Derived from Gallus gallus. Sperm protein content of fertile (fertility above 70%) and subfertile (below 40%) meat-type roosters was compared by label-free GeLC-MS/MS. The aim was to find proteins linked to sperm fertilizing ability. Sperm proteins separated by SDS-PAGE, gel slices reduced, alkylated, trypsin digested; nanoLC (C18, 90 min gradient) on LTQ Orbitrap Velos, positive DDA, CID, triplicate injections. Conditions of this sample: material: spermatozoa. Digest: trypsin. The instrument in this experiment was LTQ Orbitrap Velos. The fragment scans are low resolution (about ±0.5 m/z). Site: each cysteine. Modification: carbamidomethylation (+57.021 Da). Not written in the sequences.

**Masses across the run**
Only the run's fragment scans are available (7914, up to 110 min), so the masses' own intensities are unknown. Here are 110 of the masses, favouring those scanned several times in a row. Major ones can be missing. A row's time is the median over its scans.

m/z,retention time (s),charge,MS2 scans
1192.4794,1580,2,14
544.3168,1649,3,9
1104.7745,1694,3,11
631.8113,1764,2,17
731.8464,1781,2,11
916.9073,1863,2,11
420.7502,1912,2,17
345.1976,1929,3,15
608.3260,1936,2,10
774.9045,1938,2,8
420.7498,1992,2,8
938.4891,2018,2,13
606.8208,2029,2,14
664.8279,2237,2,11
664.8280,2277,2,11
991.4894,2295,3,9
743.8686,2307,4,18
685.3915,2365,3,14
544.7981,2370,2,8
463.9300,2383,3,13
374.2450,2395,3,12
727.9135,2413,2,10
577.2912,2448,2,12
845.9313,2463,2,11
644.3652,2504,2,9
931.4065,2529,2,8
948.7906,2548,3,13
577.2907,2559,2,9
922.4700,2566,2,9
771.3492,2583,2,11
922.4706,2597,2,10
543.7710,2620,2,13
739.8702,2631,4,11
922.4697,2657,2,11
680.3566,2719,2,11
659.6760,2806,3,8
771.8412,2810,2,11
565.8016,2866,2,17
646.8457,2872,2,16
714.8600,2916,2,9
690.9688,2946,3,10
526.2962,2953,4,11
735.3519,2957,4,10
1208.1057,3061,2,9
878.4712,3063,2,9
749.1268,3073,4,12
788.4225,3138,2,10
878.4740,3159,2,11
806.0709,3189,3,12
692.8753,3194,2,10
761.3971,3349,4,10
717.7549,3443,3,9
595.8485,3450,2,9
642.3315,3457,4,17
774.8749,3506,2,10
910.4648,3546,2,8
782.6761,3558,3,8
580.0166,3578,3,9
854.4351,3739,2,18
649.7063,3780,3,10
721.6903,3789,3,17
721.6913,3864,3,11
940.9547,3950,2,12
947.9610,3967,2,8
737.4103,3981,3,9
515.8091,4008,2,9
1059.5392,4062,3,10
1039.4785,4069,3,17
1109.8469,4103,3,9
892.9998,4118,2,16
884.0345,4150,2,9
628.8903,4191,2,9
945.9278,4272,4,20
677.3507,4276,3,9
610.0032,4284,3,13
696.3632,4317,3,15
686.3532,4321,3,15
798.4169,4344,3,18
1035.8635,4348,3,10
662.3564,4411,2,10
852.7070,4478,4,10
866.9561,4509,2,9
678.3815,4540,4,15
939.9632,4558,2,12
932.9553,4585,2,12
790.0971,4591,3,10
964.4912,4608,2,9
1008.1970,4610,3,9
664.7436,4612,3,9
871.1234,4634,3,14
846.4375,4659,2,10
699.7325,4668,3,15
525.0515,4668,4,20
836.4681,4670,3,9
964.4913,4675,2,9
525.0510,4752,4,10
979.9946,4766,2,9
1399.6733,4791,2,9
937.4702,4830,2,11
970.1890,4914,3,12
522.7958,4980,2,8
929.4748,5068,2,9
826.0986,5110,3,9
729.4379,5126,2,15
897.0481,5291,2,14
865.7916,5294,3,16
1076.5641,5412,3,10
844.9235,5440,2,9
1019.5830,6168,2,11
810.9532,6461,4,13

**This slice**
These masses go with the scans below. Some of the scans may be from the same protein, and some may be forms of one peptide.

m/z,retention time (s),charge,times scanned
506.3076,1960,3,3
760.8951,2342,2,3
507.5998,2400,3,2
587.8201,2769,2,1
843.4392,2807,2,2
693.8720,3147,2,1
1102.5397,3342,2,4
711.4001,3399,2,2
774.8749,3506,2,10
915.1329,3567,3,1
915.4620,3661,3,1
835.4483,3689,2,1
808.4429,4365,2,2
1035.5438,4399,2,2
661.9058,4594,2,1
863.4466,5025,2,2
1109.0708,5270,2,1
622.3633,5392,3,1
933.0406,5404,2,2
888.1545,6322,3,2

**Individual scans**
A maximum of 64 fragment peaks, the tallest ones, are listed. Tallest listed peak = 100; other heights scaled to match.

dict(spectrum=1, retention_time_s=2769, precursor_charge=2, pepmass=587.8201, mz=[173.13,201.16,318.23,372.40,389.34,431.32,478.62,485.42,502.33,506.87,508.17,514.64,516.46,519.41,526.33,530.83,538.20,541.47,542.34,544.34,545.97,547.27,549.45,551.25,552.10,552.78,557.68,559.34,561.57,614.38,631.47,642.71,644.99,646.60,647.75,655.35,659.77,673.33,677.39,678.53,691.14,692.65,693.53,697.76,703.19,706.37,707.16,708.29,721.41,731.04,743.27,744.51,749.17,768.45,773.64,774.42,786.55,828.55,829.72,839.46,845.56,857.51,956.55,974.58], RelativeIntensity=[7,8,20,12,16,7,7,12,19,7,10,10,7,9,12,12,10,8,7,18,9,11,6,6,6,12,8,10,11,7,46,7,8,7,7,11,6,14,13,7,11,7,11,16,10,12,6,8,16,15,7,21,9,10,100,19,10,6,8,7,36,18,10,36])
Peak labels:
m/z 318.23: y3 +GNK
m/z 389.34: y4 +A
m/z 502.33: y5 +L
m/z 631.47: y6 +E
m/z 744.51: y7 +L
m/z 845.56: y8 +T
m/z 974.58: y9 +E
m/z 201.16: b2 +SL
m/z 431.32: b4 +ET
m/z 544.34: b5 +L
m/z 673.33: b6 +E
m/z 786.55: b7 +L
m/z 857.51: b8 +A
m/z 614.38: y6-NH3
m/z 828.55: y8-NH3
m/z 956.55: y9-H2O
m/z 526.33: b5-H2O
m/z 655.35: b6-H2O
m/z 768.45: b7-H2O
m/z 839.46: b8-H2O
m/z 173.13: a2
Candidates:
#1 SLETLELAGNK, very strong, 99%

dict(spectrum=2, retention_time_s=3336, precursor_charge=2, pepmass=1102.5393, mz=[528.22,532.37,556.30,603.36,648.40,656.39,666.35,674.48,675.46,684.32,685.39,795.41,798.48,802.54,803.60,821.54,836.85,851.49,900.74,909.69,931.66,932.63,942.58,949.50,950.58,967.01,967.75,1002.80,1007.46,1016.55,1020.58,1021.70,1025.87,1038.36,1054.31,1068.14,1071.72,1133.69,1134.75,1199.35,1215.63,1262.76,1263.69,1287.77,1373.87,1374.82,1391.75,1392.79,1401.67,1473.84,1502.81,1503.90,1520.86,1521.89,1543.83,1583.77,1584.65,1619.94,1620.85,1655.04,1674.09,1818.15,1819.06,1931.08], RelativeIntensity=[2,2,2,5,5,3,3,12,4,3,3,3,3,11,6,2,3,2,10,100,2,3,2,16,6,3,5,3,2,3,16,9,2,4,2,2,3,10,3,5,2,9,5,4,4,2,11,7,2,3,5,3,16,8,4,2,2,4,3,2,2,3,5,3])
Peak labels:
m/z 532.37: y4
m/z 603.36: y5 +A
m/z 674.48: y6 +A
m/z 802.54: y7 +K
m/z 949.50: y8 +F
m/z 1020.58: y9 +A
m/z 1133.69: y10 +L
m/z 1262.76: y11 +E
m/z 1391.75: y12 +E
m/z 1520.86: y13 +E
m/z 1619.94: y14 +V
m/z 909.69: y16++ +PT
m/z 967.01: y17++ +D
m/z 684.32: b7
m/z 942.58: b9 +EE
m/z 931.66: y8-H2O
m/z 932.63: y8-NH3
m/z 1373.87: y12-H2O
m/z 900.74: y16-H2O++
m/z 666.35: b7-H2O
m/z 795.41: b8-H2O
m/z 1583.77: b15-H2O
m/z 675.46: y6 isotope
m/z 803.60: y7 isotope
m/z 950.58: y8 isotope
m/z 1021.70: y9 isotope
m/z 1134.75: y10 isotope
m/z 1263.69: y11 isotope
m/z 1392.79: y12 isotope
m/z 1521.89: y13 isotope
m/z 1620.85: y14 isotope
Candidates:
#1 EAADPTVEEELAFKAAQEQK, very strong, 99%

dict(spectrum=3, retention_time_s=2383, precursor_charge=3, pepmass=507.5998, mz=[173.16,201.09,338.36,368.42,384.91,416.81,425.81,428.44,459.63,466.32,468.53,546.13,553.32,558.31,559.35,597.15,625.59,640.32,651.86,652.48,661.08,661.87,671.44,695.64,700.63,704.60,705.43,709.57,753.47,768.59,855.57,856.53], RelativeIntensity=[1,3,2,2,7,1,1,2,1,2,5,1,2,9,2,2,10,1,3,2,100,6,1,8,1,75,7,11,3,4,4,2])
Peak labels:
m/z 558.31: y4
m/z 768.59: y6 +PL
m/z 384.91: y6++
m/z 855.57: y7 +S
m/z 428.44: y7++
m/z 625.59: y11++
m/z 661.08: y12++ +A
m/z 704.60: y13++ +S
m/z 201.09: b2 +IS
m/z 753.47: b8
m/z 651.86: y12-H2O++
m/z 695.64: y13-H2O++
m/z 559.35: y4 isotope
m/z 856.53: y7 isotope
Candidates:
#1 ISAGTHVSPLGYYR, very strong, 99%

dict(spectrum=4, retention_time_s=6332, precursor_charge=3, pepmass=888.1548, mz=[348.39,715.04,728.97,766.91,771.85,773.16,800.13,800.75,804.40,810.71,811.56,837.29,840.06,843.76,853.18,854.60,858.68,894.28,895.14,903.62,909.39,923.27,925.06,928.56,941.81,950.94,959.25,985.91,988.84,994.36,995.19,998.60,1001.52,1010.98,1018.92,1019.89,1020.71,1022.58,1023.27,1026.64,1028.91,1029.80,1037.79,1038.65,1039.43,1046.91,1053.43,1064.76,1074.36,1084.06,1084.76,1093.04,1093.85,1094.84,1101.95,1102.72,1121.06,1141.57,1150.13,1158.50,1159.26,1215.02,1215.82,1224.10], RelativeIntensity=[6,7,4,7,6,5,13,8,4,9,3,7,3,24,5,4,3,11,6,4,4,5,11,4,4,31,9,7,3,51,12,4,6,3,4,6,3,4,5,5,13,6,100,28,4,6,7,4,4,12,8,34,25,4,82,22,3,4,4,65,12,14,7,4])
Peak labels:
m/z 715.04: y12++
m/z 800.13: y14++ +GL
m/z 843.76: y15++ +S
m/z 894.28: y16++ +T
m/z 950.94: y17++ +L
m/z 994.36: y18++ +S
m/z 1037.79: y19++ +S
m/z 1158.50: y21++ +LQ
m/z 1215.02: y22++ +L
m/z 1064.76: b10
m/z 1028.91: y19-H2O++ or y19-NH3++
m/z 1101.95: y20++ or b20++
Candidates:
#1 AYLLQSSLTSGLNLYDHLVNVLTK, very strong, 99%

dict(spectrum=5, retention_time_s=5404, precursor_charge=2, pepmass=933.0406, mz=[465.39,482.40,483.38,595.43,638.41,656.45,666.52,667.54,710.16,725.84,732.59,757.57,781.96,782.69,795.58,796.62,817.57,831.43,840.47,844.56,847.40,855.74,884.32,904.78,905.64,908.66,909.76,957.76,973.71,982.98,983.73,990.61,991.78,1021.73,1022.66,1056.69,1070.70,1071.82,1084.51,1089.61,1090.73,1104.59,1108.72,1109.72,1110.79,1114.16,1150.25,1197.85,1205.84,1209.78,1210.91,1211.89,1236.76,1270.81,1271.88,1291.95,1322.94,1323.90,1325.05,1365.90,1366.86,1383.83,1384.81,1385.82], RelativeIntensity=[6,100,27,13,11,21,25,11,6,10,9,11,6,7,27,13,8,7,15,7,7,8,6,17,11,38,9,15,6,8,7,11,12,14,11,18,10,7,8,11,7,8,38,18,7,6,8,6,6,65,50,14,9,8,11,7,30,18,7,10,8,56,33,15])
Peak labels:
m/z 482.40: y4
m/z 595.43: y5 +I
m/z 666.52: y6 +A
m/z 795.58: y7 +E
m/z 908.66: y8 +L
m/z 1021.73: y9 +I
m/z 1108.72: y10 +S
m/z 1209.78: y11 +T
m/z 1322.94: y12 +L
m/z 656.45: b6
m/z 757.57: b7 +T
m/z 844.56: b8 +S
m/z 1070.70: b10 +IL
m/z 1270.81: b12 +EA
m/z 1383.83: b13 +I
m/z 465.39: y4-NH3
m/z 638.41: b6-H2O
m/z 1365.90: b13-H2O
m/z 483.38: y4 isotope
m/z 667.54: y6 isotope
m/z 796.62: y7 isotope
m/z 909.76: y8 isotope
m/z 1022.66: y9 isotope
m/z 1071.82: b10 isotope
m/z 1109.72: y10 isotope
m/z 1210.91: y11 isotope
m/z 1323.90: y12 isotope
m/z 1384.81: b13 isotope
Candidates:
#1 ADLDKLTSILEAIPPIR, very strong, 99%

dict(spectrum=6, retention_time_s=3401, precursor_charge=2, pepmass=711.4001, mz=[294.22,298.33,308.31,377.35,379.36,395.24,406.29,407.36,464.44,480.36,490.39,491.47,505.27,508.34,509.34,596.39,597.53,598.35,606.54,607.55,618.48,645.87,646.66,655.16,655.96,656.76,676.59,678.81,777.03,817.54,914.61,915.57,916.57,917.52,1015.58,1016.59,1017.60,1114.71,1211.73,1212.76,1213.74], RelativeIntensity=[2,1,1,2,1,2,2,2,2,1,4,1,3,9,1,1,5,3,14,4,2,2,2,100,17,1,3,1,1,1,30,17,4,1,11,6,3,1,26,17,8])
Peak labels:
m/z 505.27: y4
m/z 914.61: y8
m/z 1015.58: y9 +T
m/z 1211.73: y11 +PV
m/z 606.54: y11++
m/z 655.16: y12++ +P
m/z 407.36: b4
m/z 508.34: b5 +T
m/z 676.59: b7 +PA
m/z 597.53: y11-H2O++
m/z 645.87: y12-H2O++
m/z 490.39: b5-H2O
m/z 491.47: b5-H2O isotope
m/z 509.34: b5 isotope
m/z 915.57: y8 isotope
m/z 1212.76: y11 isotope
Candidates:
#1 LPPVTPAQIVCAR, very strong, 99%

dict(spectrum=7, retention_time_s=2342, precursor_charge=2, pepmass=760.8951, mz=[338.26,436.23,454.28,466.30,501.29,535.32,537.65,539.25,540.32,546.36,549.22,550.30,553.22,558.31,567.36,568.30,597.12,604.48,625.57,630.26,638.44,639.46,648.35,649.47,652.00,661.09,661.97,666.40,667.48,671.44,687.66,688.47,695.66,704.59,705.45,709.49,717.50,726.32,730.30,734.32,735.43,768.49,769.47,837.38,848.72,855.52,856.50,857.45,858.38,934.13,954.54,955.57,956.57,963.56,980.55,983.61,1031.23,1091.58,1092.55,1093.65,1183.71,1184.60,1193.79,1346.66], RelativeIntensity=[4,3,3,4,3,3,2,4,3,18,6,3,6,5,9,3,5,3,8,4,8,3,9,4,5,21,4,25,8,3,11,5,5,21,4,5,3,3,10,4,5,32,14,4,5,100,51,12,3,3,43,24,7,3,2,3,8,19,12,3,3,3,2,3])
Same neutral mass as scan 3, at another charge. Shared peaks include scan 3's y4, y6, y7, y12++ and y13++.
Peak labels:
m/z 338.26: y2 +YR
m/z 501.29: y3 +Y
m/z 558.31: y4 +G
m/z 671.44: y5 +L
m/z 768.49: y6 +P
m/z 855.52: y7 +S
m/z 954.54: y8 +V
m/z 1091.58: y9 +H
m/z 546.36: y9++
m/z 661.09: y12++ +AGT
m/z 704.59: y13++ +S
m/z 567.36: b6
m/z 666.40: b7 +V
m/z 963.56: b10 +SPL
m/z 1183.71: b12 +GY
m/z 1346.66: b13 +Y
m/z 837.38: y7-H2O
m/z 648.35: b7-H2O
m/z 735.43: b8-H2O
m/z 539.25: a6
m/z 638.44: a7
m/z 568.30: b6 isotope
m/z 649.47: b7-H2O isotope
m/z 667.48: b7 isotope
m/z 769.47: y6 isotope
m/z 856.50: y7 isotope
m/z 955.57: y8 isotope
m/z 1092.55: y9 isotope
m/z 1184.60: b12 isotope
Candidates:
#1 ISAGTHVSPLGYYR, very strong, 99%

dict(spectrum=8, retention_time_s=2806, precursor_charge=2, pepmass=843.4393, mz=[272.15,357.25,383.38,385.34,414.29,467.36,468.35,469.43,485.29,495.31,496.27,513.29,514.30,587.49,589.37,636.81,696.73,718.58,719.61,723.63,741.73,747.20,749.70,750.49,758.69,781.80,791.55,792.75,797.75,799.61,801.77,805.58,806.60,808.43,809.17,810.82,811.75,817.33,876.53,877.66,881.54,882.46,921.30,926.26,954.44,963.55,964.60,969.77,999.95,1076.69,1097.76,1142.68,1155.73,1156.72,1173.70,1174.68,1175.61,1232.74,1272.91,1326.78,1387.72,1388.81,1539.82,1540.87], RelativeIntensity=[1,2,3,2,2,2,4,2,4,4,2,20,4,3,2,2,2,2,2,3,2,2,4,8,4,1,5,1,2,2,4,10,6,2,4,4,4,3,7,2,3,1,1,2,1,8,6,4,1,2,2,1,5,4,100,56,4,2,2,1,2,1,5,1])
Peak labels:
m/z 589.37: y5
m/z 718.58: y6 +E
m/z 805.58: y7 +S
m/z 876.53: y8 +A
m/z 963.55: y9 +S
m/z 1076.69: y10 +L
m/z 1173.70: y11 +P
m/z 587.49: y11++
m/z 1387.72: y13 +DV
m/z 758.69: y14++ +Q
m/z 414.29: b4
m/z 513.29: b5 +V
m/z 881.54: b9
m/z 1326.78: b13
m/z 1539.82: b15 +NV
m/z 1155.73: y11-H2O
m/z 495.31: b5-H2O
m/z 485.29: a5
m/z 514.30: b5 isotope
m/z 806.60: y7 isotope
m/z 877.66: y8 isotope
m/z 882.46: b9 isotope
m/z 1174.68: y11 isotope
m/z 1388.81: y13 isotope
m/z 1540.87: b15 isotope
Candidates:
#1 GLQDVPLSASETQNVK, very strong, 99%

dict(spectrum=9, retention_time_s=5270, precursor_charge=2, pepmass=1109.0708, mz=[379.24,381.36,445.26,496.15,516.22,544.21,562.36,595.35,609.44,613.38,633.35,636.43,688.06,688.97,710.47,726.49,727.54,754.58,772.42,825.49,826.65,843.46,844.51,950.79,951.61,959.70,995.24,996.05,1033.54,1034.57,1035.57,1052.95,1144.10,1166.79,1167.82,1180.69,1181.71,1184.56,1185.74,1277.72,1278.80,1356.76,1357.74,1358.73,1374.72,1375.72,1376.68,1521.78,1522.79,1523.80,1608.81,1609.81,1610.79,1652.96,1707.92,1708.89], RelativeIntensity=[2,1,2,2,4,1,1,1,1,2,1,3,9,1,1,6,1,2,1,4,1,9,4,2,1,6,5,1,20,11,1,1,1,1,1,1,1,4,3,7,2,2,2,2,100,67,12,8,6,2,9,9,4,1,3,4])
Peak labels:
m/z 636.43: y5
m/z 1033.54: y9
m/z 1277.72: y11 +PF
m/z 1374.72: y12 +P
m/z 688.06: y12++
m/z 1521.78: y13 +F
m/z 1608.81: y14 +S
m/z 1707.92: y15 +V
m/z 959.70: y17++ +PI
m/z 995.24: y18++ +A
m/z 843.46: b8
m/z 1184.56: b11 +PPF
m/z 1357.74: y12-NH3
m/z 379.24: b4-H2O
m/z 825.49: b8-H2O
m/z 826.65: b8-H2O isotope
m/z 844.51: b8 isotope
m/z 1034.57: y9 isotope
m/z 1185.74: b11 isotope
m/z 1278.80: y11 isotope
m/z 1358.73: y12-NH3 isotope
m/z 1375.72: y12 isotope
m/z 1522.79: y13 isotope
m/z 1609.81: y14 isotope
Candidates:
#1 LDAPIVSFPPFPGNEANYLR, very strong, 99%

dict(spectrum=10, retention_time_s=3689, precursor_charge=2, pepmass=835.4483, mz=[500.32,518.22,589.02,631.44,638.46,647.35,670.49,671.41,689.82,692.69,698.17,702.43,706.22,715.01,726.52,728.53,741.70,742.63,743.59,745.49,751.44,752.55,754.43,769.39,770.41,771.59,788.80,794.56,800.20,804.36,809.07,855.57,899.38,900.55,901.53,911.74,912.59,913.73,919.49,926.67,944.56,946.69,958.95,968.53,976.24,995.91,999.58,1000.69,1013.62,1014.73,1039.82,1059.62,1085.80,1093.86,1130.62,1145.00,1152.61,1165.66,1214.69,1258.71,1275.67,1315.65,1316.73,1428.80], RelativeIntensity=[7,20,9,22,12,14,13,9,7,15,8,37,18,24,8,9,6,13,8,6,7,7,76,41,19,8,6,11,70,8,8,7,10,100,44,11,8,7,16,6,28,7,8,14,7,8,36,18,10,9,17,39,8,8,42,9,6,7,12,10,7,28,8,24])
Peak labels:
m/z 518.22: y4
m/z 631.44: y5 +L
m/z 702.43: y6 +A
m/z 944.56: y8 +IE
m/z 1059.62: y9 +D
m/z 1130.62: y10 +A
m/z 1258.71: y11 +Q
m/z 1315.65: y12 +G
m/z 1428.80: y13 +L
m/z 715.01: y13++
m/z 726.52: b7
m/z 968.53: b9 +IE
m/z 1152.61: b11 +AL
m/z 500.32: y4-H2O
m/z 926.67: y8-H2O
m/z 1316.73: y12 isotope
Candidates:
#1 LQLGQADIEALQNTR, very strong, 99%

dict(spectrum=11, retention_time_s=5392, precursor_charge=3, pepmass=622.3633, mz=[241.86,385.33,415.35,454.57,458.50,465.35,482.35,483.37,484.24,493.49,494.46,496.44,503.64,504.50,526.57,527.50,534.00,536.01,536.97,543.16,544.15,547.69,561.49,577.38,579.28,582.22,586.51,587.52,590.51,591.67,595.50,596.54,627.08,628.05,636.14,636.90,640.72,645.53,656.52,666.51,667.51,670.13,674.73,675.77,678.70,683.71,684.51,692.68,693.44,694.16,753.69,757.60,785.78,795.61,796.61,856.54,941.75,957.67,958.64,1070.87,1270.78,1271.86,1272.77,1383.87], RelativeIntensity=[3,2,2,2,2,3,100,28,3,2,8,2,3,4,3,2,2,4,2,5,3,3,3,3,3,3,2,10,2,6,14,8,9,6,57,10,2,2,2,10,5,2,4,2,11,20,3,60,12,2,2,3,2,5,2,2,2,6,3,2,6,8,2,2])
Same neutral mass as scan 5, at another charge and at about the same time. Shared peaks include that scan's b7, b12, b13, y4, y5, y6 and y7.
Peak labels:
m/z 385.33: y3 +PIR
m/z 482.35: y4 +P
m/z 241.86: y4++
m/z 595.50: y5 +I
m/z 666.51: y6 +A
m/z 795.61: y7 +E
m/z 757.60: b7
m/z 957.67: b9 +SI
m/z 536.01: b10++ +L
m/z 1270.78: b12 +EA
m/z 636.14: b12++
m/z 1383.87: b13 +I
m/z 692.68: b13++
m/z 465.35: y4-NH3
m/z 577.38: y5-H2O
m/z 627.08: b12-H2O++
m/z 683.71: b13-H2O++
m/z 483.37: y4 isotope
m/z 667.51: y6 isotope
m/z 796.61: y7 isotope
m/z 958.64: b9 isotope
Candidates:
#1 ADLDKLTSILEAIPPIR, very strong, 99%

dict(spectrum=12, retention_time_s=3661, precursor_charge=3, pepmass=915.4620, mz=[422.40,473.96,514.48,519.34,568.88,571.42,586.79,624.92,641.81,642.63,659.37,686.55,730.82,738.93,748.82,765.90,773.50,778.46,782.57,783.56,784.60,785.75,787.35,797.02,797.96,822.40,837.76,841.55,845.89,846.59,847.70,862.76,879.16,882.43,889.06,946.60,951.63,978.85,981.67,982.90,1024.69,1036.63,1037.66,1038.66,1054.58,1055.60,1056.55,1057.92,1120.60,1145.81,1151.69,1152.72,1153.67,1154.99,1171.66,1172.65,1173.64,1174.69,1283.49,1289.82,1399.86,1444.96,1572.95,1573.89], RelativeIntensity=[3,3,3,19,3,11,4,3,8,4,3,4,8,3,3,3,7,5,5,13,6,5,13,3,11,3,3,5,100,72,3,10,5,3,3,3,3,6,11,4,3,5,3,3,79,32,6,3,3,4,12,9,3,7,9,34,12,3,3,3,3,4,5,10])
Peak labels:
m/z 514.48: y4
m/z 571.42: y5 +G
m/z 686.55: y6 +N(deam)
m/z 783.56: y7 +P
m/z 946.60: y8 +Y
m/z 473.96: y8++
m/z 1172.65: y10 +PE
m/z 1399.86: y12 +VQ
m/z 845.89: y15++ +PPP
m/z 773.50: b7
m/z 1054.58: b10 +PAL
m/z 1151.69: b11 +P
m/z 624.92: b12++ +P
m/z 1444.96: b14 +PV
m/z 1572.95: b15 +Q
m/z 787.35: b15++
m/z 981.67: b18++ +PEY
m/z 1036.63: b10-H2O
m/z 784.60: y7 isotope
m/z 1037.66: b10-H2O isotope
m/z 1055.60: b10 isotope
m/z 1152.72: b11 isotope
m/z 1173.64: y10 isotope
Candidates:
#1 YSLGNHTPALPPPVQPEYPN(deam)GPEIR, very strong, 98%

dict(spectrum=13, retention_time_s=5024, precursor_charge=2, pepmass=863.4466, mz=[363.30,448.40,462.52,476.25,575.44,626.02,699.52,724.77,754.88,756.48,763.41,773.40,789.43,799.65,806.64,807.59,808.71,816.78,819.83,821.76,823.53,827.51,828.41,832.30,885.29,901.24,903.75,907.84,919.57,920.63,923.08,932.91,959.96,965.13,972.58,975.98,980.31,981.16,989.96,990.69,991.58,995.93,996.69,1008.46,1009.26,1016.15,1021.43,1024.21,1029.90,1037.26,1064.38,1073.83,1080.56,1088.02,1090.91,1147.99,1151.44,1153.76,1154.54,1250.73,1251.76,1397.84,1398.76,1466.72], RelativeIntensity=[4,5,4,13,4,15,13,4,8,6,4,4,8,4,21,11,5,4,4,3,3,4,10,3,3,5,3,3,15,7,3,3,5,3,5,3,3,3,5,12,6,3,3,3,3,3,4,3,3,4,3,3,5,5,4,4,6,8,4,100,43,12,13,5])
Peak labels:
m/z 462.52: y4
m/z 575.44: y5 +L
m/z 806.64: y7 +CA
m/z 919.57: y8 +L
m/z 990.69: y9 +A
m/z 1153.76: y10 +Y
m/z 1250.73: y11 +P
m/z 626.02: y11++
m/z 1397.84: y12 +F
m/z 699.52: y12++
m/z 476.25: b4
m/z 1080.56: b9
m/z 1466.72: b13
m/z 972.58: y9-H2O
m/z 448.40: a4
m/z 789.43: b7-H2O or y7-NH3
m/z 991.58: y9 isotope
m/z 1251.76: y11 isotope
m/z 1398.76: y12 isotope
Candidates:
#1 LSQFPYALCALSDLK, very strong, 99%

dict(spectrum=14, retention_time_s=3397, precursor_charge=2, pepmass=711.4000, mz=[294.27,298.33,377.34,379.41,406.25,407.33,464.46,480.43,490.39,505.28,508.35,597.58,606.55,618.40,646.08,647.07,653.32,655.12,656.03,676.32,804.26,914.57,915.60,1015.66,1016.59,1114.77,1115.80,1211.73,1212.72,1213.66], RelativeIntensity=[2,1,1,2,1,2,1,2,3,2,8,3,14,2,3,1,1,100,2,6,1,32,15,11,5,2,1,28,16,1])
Same precursor as scan 6 and at about the same time. The peaks in common include that scan's b5, b7, y4, y8, y9, y11, y11++ and y12++.
Peak labels:
m/z 406.25: y3 +CAR
m/z 505.28: y4 +V
m/z 618.40: y5 +I
m/z 914.57: y8 +PAQ
m/z 1015.66: y9 +T
m/z 1211.73: y11 +PV
m/z 606.55: y11++
m/z 655.12: y12++ +P
m/z 407.33: b4
m/z 508.35: b5 +T
m/z 676.32: b7 +PA
m/z 597.58: y11-H2O++
m/z 646.08: y12-H2O++
m/z 490.39: b5-H2O
m/z 915.60: y8 isotope
m/z 1212.72: y11 isotope
Candidates:
#1 LPPVTPAQIVCAR, very strong, 99%

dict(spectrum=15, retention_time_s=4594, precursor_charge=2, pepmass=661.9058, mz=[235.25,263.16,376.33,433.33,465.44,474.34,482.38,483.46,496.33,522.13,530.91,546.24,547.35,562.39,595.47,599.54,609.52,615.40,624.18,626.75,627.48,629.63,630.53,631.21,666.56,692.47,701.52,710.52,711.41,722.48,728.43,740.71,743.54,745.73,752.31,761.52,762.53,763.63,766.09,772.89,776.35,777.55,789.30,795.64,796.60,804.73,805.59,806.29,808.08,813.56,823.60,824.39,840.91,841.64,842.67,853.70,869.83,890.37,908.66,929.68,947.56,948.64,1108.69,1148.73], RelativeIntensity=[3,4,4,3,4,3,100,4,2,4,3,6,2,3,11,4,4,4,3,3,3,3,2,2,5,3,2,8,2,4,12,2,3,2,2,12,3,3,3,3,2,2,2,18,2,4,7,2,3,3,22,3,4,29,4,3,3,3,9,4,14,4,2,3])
Relative to scan 5, this peptide measures about 542.27 Da lighter. The peaks in common include that scan's y4, y5, y6, y7, y8 and y10. Shifted by that mass: that scan's b12 to 728.43 (b7 here), b13 to 841.64 (b8 here).
Peak labels:
m/z 482.38: y4
m/z 595.47: y5 +I
m/z 666.56: y6 +A
m/z 795.64: y7 +E
m/z 908.66: y8 +L
m/z 1108.69: y10 +SI
m/z 728.43: b7
m/z 841.64: b8 +I
m/z 1148.73: b11 +PPI
m/z 465.44: y4-NH3
m/z 777.55: y7-H2O
m/z 710.52: b7-H2O
m/z 823.60: b8-H2O
m/z 813.56: a8
m/z 483.46: y4 isotope
m/z 711.41: b7-H2O isotope
m/z 796.60: y7 isotope
m/z 842.67: b8 isotope
Candidates:
#1 LTSILEAIPPIR, very strong, 99%

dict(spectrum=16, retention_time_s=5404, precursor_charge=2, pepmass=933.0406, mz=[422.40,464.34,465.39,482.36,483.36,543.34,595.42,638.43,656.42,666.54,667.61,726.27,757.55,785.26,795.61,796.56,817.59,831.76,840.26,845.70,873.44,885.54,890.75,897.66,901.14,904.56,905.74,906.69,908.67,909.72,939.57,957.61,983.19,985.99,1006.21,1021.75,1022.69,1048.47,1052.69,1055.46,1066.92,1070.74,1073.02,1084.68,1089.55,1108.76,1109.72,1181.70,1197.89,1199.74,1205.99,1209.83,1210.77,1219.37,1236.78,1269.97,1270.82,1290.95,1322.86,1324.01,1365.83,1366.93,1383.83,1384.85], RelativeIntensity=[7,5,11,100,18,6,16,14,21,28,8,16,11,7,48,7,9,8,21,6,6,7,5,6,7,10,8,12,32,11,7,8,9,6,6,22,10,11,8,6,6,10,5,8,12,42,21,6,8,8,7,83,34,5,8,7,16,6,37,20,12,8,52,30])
Same precursor as scan 5 and at about the same time. Shared peaks include scan 5's y5, y6, y7, y8, y9, y10, y11 and y12.
Peak labels:
m/z 482.36: y4
m/z 595.42: y5 +I
m/z 666.54: y6 +A
m/z 795.61: y7 +E
m/z 908.67: y8 +L
m/z 1021.75: y9 +I
m/z 1108.76: y10 +S
m/z 1209.83: y11 +T
m/z 1322.86: y12 +L
m/z 726.27: y13++ +K
m/z 840.26: y15++ +LD
m/z 897.66: y16++ +D
m/z 543.34: b5
m/z 656.42: b6 +L
m/z 757.55: b7 +T
m/z 957.61: b9 +SI
m/z 1070.74: b10 +L
m/z 1199.74: b11 +E
m/z 1270.82: b12 +A
m/z 1383.83: b13 +I
m/z 464.34: y4-H2O
m/z 465.39: y4-NH3
m/z 890.75: y8-H2O
m/z 638.43: b6-H2O
m/z 939.57: b9-H2O
m/z 1052.69: b10-H2O
m/z 1181.70: b11-H2O
m/z 1365.83: b13-H2O
m/z 483.36: y4 isotope
m/z 667.61: y6 isotope
m/z 796.56: y7 isotope
m/z 909.72: y8 isotope
m/z 1022.69: y9 isotope
m/z 1109.72: y10 isotope
m/z 1210.77: y11 isotope
m/z 1324.01: y12 isotope
m/z 1366.93: b13-H2O isotope
m/z 1384.85: b13 isotope
Candidates:
#1 ADLDKLTSILEAIPPIR, very strong, 99%

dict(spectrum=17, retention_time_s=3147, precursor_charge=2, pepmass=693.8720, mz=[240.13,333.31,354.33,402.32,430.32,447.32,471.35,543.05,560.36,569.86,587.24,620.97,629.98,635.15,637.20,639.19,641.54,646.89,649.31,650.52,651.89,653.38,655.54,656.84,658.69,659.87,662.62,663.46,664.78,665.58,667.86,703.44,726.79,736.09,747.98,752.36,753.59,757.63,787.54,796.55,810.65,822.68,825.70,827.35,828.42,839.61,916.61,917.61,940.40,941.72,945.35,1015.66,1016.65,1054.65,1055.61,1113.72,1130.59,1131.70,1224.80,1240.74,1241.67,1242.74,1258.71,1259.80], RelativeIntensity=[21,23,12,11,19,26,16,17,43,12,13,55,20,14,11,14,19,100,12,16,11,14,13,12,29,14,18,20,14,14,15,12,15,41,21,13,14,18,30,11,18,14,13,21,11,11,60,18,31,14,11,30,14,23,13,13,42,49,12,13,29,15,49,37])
Peak labels:
m/z 333.31: y2 +WK
m/z 447.32: y3 +N
m/z 560.36: y4 +L
m/z 787.54: y6 +NI
m/z 916.61: y7 +E
m/z 1015.66: y8 +V
m/z 1130.59: y9 +D
m/z 1258.71: y10 +Q
m/z 629.98: y10++
m/z 471.35: b4
m/z 1054.65: b9
m/z 1240.74: b10 +W
m/z 430.32: y3-NH3
m/z 1241.67: y10-NH3
m/z 240.13: b2-NH3
m/z 354.33: b3-H2O
m/z 620.97: b10++ or y10-H2O++
m/z 917.61: y7 isotope
m/z 1016.65: y8 isotope
m/z 1055.61: b9 isotope
m/z 1242.74: y10-NH3 isotope
m/z 1259.80: y10 isotope
Candidates:
#1 KQDVENILNWK, very strong, 99%

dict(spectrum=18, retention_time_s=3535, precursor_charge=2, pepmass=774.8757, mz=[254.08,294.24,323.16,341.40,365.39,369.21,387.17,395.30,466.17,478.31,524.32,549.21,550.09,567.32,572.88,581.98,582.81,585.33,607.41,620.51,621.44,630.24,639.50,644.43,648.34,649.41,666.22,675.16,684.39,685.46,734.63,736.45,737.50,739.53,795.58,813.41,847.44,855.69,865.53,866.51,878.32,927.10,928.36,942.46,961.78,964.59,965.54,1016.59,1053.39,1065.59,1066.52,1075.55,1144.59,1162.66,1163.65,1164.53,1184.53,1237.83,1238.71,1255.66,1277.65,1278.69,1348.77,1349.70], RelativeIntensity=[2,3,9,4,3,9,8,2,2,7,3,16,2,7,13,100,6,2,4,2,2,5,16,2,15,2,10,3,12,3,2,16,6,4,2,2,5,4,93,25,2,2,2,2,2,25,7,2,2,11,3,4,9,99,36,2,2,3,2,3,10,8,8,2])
Against scan 2, this peptide measures about 655.33 Da lighter. Shared peaks include scan 2's b7 and b9. Shifted by that mass: scan 2's y8 to 294.24 (y2 here), y9 to 365.39 (y3 here), y10 to 478.31 (y4 here), y11 to 607.41 (y5 here), y12 to 736.45 (y6 here).
Peak labels:
m/z 294.24: y2 +FK
m/z 365.39: y3 +A
m/z 478.31: y4 +L
m/z 607.41: y5 +E
m/z 736.45: y6 +E
m/z 865.53: y7 +E
m/z 964.59: y8 +V
m/z 1065.59: y9 +T
m/z 1162.66: y10 +P
m/z 581.98: y10++
m/z 1277.65: y11 +D
m/z 639.50: y11++
m/z 1348.77: y12 +A
m/z 387.17: b4
m/z 585.33: b6 +PT
m/z 684.39: b7 +V
m/z 813.41: b8 +E
m/z 942.46: b9 +E
m/z 1184.53: b11 +EL
m/z 1255.66: b12 +A
m/z 847.44: y7-H2O
m/z 1144.59: y10-H2O
m/z 572.88: y10-H2O++
m/z 254.08: b3-H2O
m/z 369.21: b4-H2O
m/z 466.17: b5-H2O
m/z 567.32: b6-H2O
m/z 666.22: b7-H2O or y12-H2O++
m/z 685.46: b7 isotope
m/z 737.50: y6 isotope
m/z 866.51: y7 isotope
m/z 965.54: y8 isotope
m/z 1066.52: y9 isotope
m/z 1163.65: y10 isotope
m/z 1278.69: y11 isotope
m/z 1349.70: y12 isotope
Candidates:
#1 EAADPTVEEELAFK, very strong, 99%

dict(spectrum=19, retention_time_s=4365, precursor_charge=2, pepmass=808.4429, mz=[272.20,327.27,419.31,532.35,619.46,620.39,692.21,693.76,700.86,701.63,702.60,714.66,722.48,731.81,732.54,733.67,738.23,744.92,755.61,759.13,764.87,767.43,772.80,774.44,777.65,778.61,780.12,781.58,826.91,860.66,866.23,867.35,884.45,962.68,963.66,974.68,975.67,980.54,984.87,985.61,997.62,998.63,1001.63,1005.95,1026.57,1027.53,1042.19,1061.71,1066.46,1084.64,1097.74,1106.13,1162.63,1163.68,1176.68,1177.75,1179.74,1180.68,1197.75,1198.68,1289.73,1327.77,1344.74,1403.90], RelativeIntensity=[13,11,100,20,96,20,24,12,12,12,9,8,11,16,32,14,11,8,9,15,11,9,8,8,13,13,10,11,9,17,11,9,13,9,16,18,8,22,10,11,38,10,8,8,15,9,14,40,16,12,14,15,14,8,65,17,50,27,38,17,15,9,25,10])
Peak labels:
m/z 272.20: y2 +PR
m/z 419.31: y3 +F
m/z 532.35: y4 +I
m/z 619.46: y5 +S
m/z 732.54: y6 +I
m/z 860.66: y7 +Q
m/z 974.68: y8 +N
m/z 1061.71: y9 +S
m/z 1176.68: y10 +D
m/z 1289.73: y11 +I
m/z 1403.90: y12 +N
m/z 759.13: y13++ +L
m/z 327.27: b3 +VLN
m/z 884.45: b8
m/z 997.62: b9 +I
m/z 1084.64: b10 +S
m/z 1197.75: b11 +I
m/z 1344.74: b12 +F
m/z 980.54: b9-NH3
m/z 1179.74: b11-H2O
m/z 1327.77: b12-NH3
m/z 620.39: y5 isotope
m/z 733.67: y6 isotope
m/z 975.67: y8 isotope
m/z 998.63: b9 isotope
m/z 1177.75: y10 isotope
m/z 1198.68: b11 isotope
Candidates:
#1 VLNIDSNQISIFPR, very strong, 99%

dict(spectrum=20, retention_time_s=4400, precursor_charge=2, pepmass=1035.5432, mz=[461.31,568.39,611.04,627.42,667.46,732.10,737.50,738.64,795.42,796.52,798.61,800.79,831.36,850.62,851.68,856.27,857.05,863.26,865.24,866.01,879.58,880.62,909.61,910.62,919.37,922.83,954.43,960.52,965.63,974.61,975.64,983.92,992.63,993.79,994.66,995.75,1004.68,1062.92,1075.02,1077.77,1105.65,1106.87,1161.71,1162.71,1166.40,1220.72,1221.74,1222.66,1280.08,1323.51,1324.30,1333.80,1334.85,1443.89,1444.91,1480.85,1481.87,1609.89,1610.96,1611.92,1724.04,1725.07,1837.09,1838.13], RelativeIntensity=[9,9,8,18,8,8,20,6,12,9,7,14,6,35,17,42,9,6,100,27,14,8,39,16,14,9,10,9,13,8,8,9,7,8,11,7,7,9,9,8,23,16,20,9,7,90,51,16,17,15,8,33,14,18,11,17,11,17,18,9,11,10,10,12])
Peak labels:
m/z 461.31: y4
m/z 737.50: y6 +FE
m/z 850.62: y7 +I
m/z 965.63: y8 +D
m/z 1161.71: y10 +PV
m/z 1443.89: y13 +PAN
m/z 800.79: y14++ +R
m/z 865.24: y15++ +E
m/z 922.83: y16++ +D
m/z 627.42: b5
m/z 795.42: b7 +PA
m/z 909.61: b8 +N
m/z 1105.65: b10 +PV
m/z 1220.72: b11 +D
m/z 611.04: b11++
m/z 1333.80: b12 +I
m/z 667.46: b12++
m/z 1480.85: b13 +F
m/z 1609.89: b14 +E
m/z 1724.04: b15 +N
m/z 1837.09: b16 +I
m/z 856.27: y15-H2O++
m/z 1077.77: a10
m/z 738.64: y6 isotope
m/z 851.68: y7 isotope
m/z 910.62: b8 isotope
m/z 1162.71: y10 isotope
m/z 1221.74: b11 isotope
m/z 1334.85: b12 isotope
m/z 1444.91: y13 isotope
m/z 1481.87: b13 isotope
m/z 1610.96: b14 isotope
m/z 1725.07: b15 isotope
m/z 1838.13: b16 isotope
Candidates:
#1 ILDERPANPVDIFENISK, very strong, 99%

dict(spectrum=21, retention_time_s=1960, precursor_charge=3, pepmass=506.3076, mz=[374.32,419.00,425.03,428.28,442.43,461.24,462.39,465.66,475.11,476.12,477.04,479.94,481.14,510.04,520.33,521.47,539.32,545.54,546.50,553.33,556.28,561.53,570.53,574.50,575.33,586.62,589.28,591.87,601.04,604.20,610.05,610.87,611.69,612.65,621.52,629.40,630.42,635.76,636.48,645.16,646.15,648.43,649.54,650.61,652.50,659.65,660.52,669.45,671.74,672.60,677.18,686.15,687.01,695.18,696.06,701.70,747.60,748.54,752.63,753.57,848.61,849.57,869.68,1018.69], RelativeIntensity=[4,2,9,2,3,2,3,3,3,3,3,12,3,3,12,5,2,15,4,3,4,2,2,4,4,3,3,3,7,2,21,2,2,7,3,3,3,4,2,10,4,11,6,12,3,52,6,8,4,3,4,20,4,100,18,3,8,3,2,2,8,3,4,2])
Peak labels:
m/z 520.33: y4
m/z 648.43: y5 +K
m/z 747.60: y6 +V
m/z 848.61: y7 +T
m/z 425.03: y7++
m/z 1018.69: y9 +GL
m/z 545.54: y10++ +A
m/z 610.05: y11++ +E
m/z 659.65: y12++ +V
m/z 695.18: y13++ +A
m/z 428.28: b4
m/z 556.28: b6 +AG
m/z 669.45: b7 +L
m/z 629.40: b12++
m/z 630.42: y5-H2O
m/z 650.61: y12-H2O++
m/z 686.15: b13++ or y13-H2O++
m/z 521.47: y4 isotope
m/z 649.54: y5 isotope
m/z 748.54: y6 isotope
m/z 849.57: y7 isotope
Candidates:
#1 KAVEAGLTVKPYIK, very strong, 99%

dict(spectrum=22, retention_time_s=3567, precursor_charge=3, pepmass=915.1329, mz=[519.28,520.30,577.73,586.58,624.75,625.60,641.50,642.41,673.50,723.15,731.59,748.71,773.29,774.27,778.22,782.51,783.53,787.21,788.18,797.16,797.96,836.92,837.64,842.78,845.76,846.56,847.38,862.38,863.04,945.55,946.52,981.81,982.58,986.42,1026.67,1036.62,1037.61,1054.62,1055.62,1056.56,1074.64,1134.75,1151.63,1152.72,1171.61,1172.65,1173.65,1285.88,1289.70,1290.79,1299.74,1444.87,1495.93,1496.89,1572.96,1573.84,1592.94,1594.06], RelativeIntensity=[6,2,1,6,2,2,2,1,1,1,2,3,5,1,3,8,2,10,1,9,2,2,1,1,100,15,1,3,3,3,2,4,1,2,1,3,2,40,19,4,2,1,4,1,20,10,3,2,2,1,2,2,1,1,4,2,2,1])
Relative to scan 12, the neutral mass is about 0.99 Da lighter. Shared peaks include that scan's b7, b10, b11, b14, b15, b15++, b18++ and y15++.
Peak labels:
m/z 782.51: y7
m/z 945.55: y8 +Y
m/z 1171.61: y10 +PE
m/z 586.58: y10++
m/z 1299.74: y11 +Q
m/z 748.71: y13++ +PV
m/z 1592.94: y14 +P
m/z 797.16: y14++
m/z 845.76: y15++ +P
m/z 773.29: b7
m/z 1054.62: b10 +PAL
m/z 1151.63: b11 +P
m/z 1444.87: b14 +PPV
m/z 1572.96: b15 +Q
m/z 787.21: b15++
m/z 981.81: b18++ +PEY
m/z 774.27: b7 isotope
m/z 783.53: y7 isotope
m/z 946.52: y8 isotope
m/z 1055.62: b10 isotope
m/z 1152.72: b11 isotope
m/z 1172.65: y10 isotope
m/z 1573.84: b15 isotope
m/z 1594.06: y14 isotope
Candidates:
#1 YSLGNHTPALPPPVQPEYPNGPEIR, very strong, 99%

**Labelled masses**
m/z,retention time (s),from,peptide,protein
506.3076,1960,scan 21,KAVEAGLTVKPYIK,ACO1
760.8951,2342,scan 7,ISAGTHVSPLGYYR,Radial spoke head component 4A (A0A8V0YSE6)
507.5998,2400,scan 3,ISAGTHVSPLGYYR,Radial spoke head component 4A (A0A8V0YSE6)
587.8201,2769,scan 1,SLETLELAGNK,CYP51A1
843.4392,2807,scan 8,GLQDVPLSASETQNVK,CYP51A1
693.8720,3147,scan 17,KQDVENILNWK,ACO1
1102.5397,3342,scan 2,EAADPTVEEELAFKAAQEQK,Radial spoke head component 4A (A0A8V0YSE6)
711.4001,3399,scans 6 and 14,LPPVTPAQIVCAR,Radial spoke head component 4A (A0A8V0YSE6)
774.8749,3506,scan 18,EAADPTVEEELAFK,Radial spoke head component 4A (A0A8V0YSE6)
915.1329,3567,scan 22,YSLGNHTPALPPPVQPEYPNGPEIR,Radial spoke head component 4A (A0A8V0YSE6)
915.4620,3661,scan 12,YSLGNHTPALPPPVQPEYPN(deam)GPEIR,Radial spoke head component 4A (A0A8V0YSE6)
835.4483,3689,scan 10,LQLGQADIEALQNTR,CYP51A1
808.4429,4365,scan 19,VLNIDSNQISIFPR,CYP51A1
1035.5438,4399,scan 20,ILDERPANPVDIFENISK,Radial spoke head component 4A (A0A8V0YSE6)
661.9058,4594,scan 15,LTSILEAIPPIR,GMPR2
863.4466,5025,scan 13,LSQFPYALCALSDLK,CYP51A1
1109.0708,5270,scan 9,LDAPIVSFPPFPGNEANYLR,Radial spoke head component 4A (A0A8V0YSE6)
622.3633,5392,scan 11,ADLDKLTSILEAIPPIR,GMPR2
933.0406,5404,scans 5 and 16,ADLDKLTSILEAIPPIR,GMPR2
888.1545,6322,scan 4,AYLLQSSLTSGLNLYDHLVNVLTK,Radial spoke head component 4A (A0A8V0YSE6)

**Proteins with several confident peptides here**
- Scans 1, 8, 10, 13 and 19: 5 peptides of Leucine-rich repeat and death domain-containing protein 1 (CYP51A1, A0A8V0XNM8). These scans cover residues 137-152, 239-249, 265-278, 457-471 and 767-781 of its 840 residues.
- Scans 2, 3, 4, 6, 7, 9, 12, 14, 18, 20 and 22: 8 peptides of Radial spoke head component 4A (LOC107049033, A0A8V0YSE6). These scans cover residues 149-190, 379-391, 401-420, 426-439 and 589-633 of its 660 residues.
- Scans 5, 11, 15 and 16: 2 peptides of GMP reductase (GMPR2, A0A8V0Y9T2). These scans cover residues 82-98 of its 319 residues.
- Scans 17 and 21: 2 peptides of Cytoplasmic aconitate hydratase (ACO1, Q90875). These scans cover residues 57-67 and 455-468 of its 889 residues.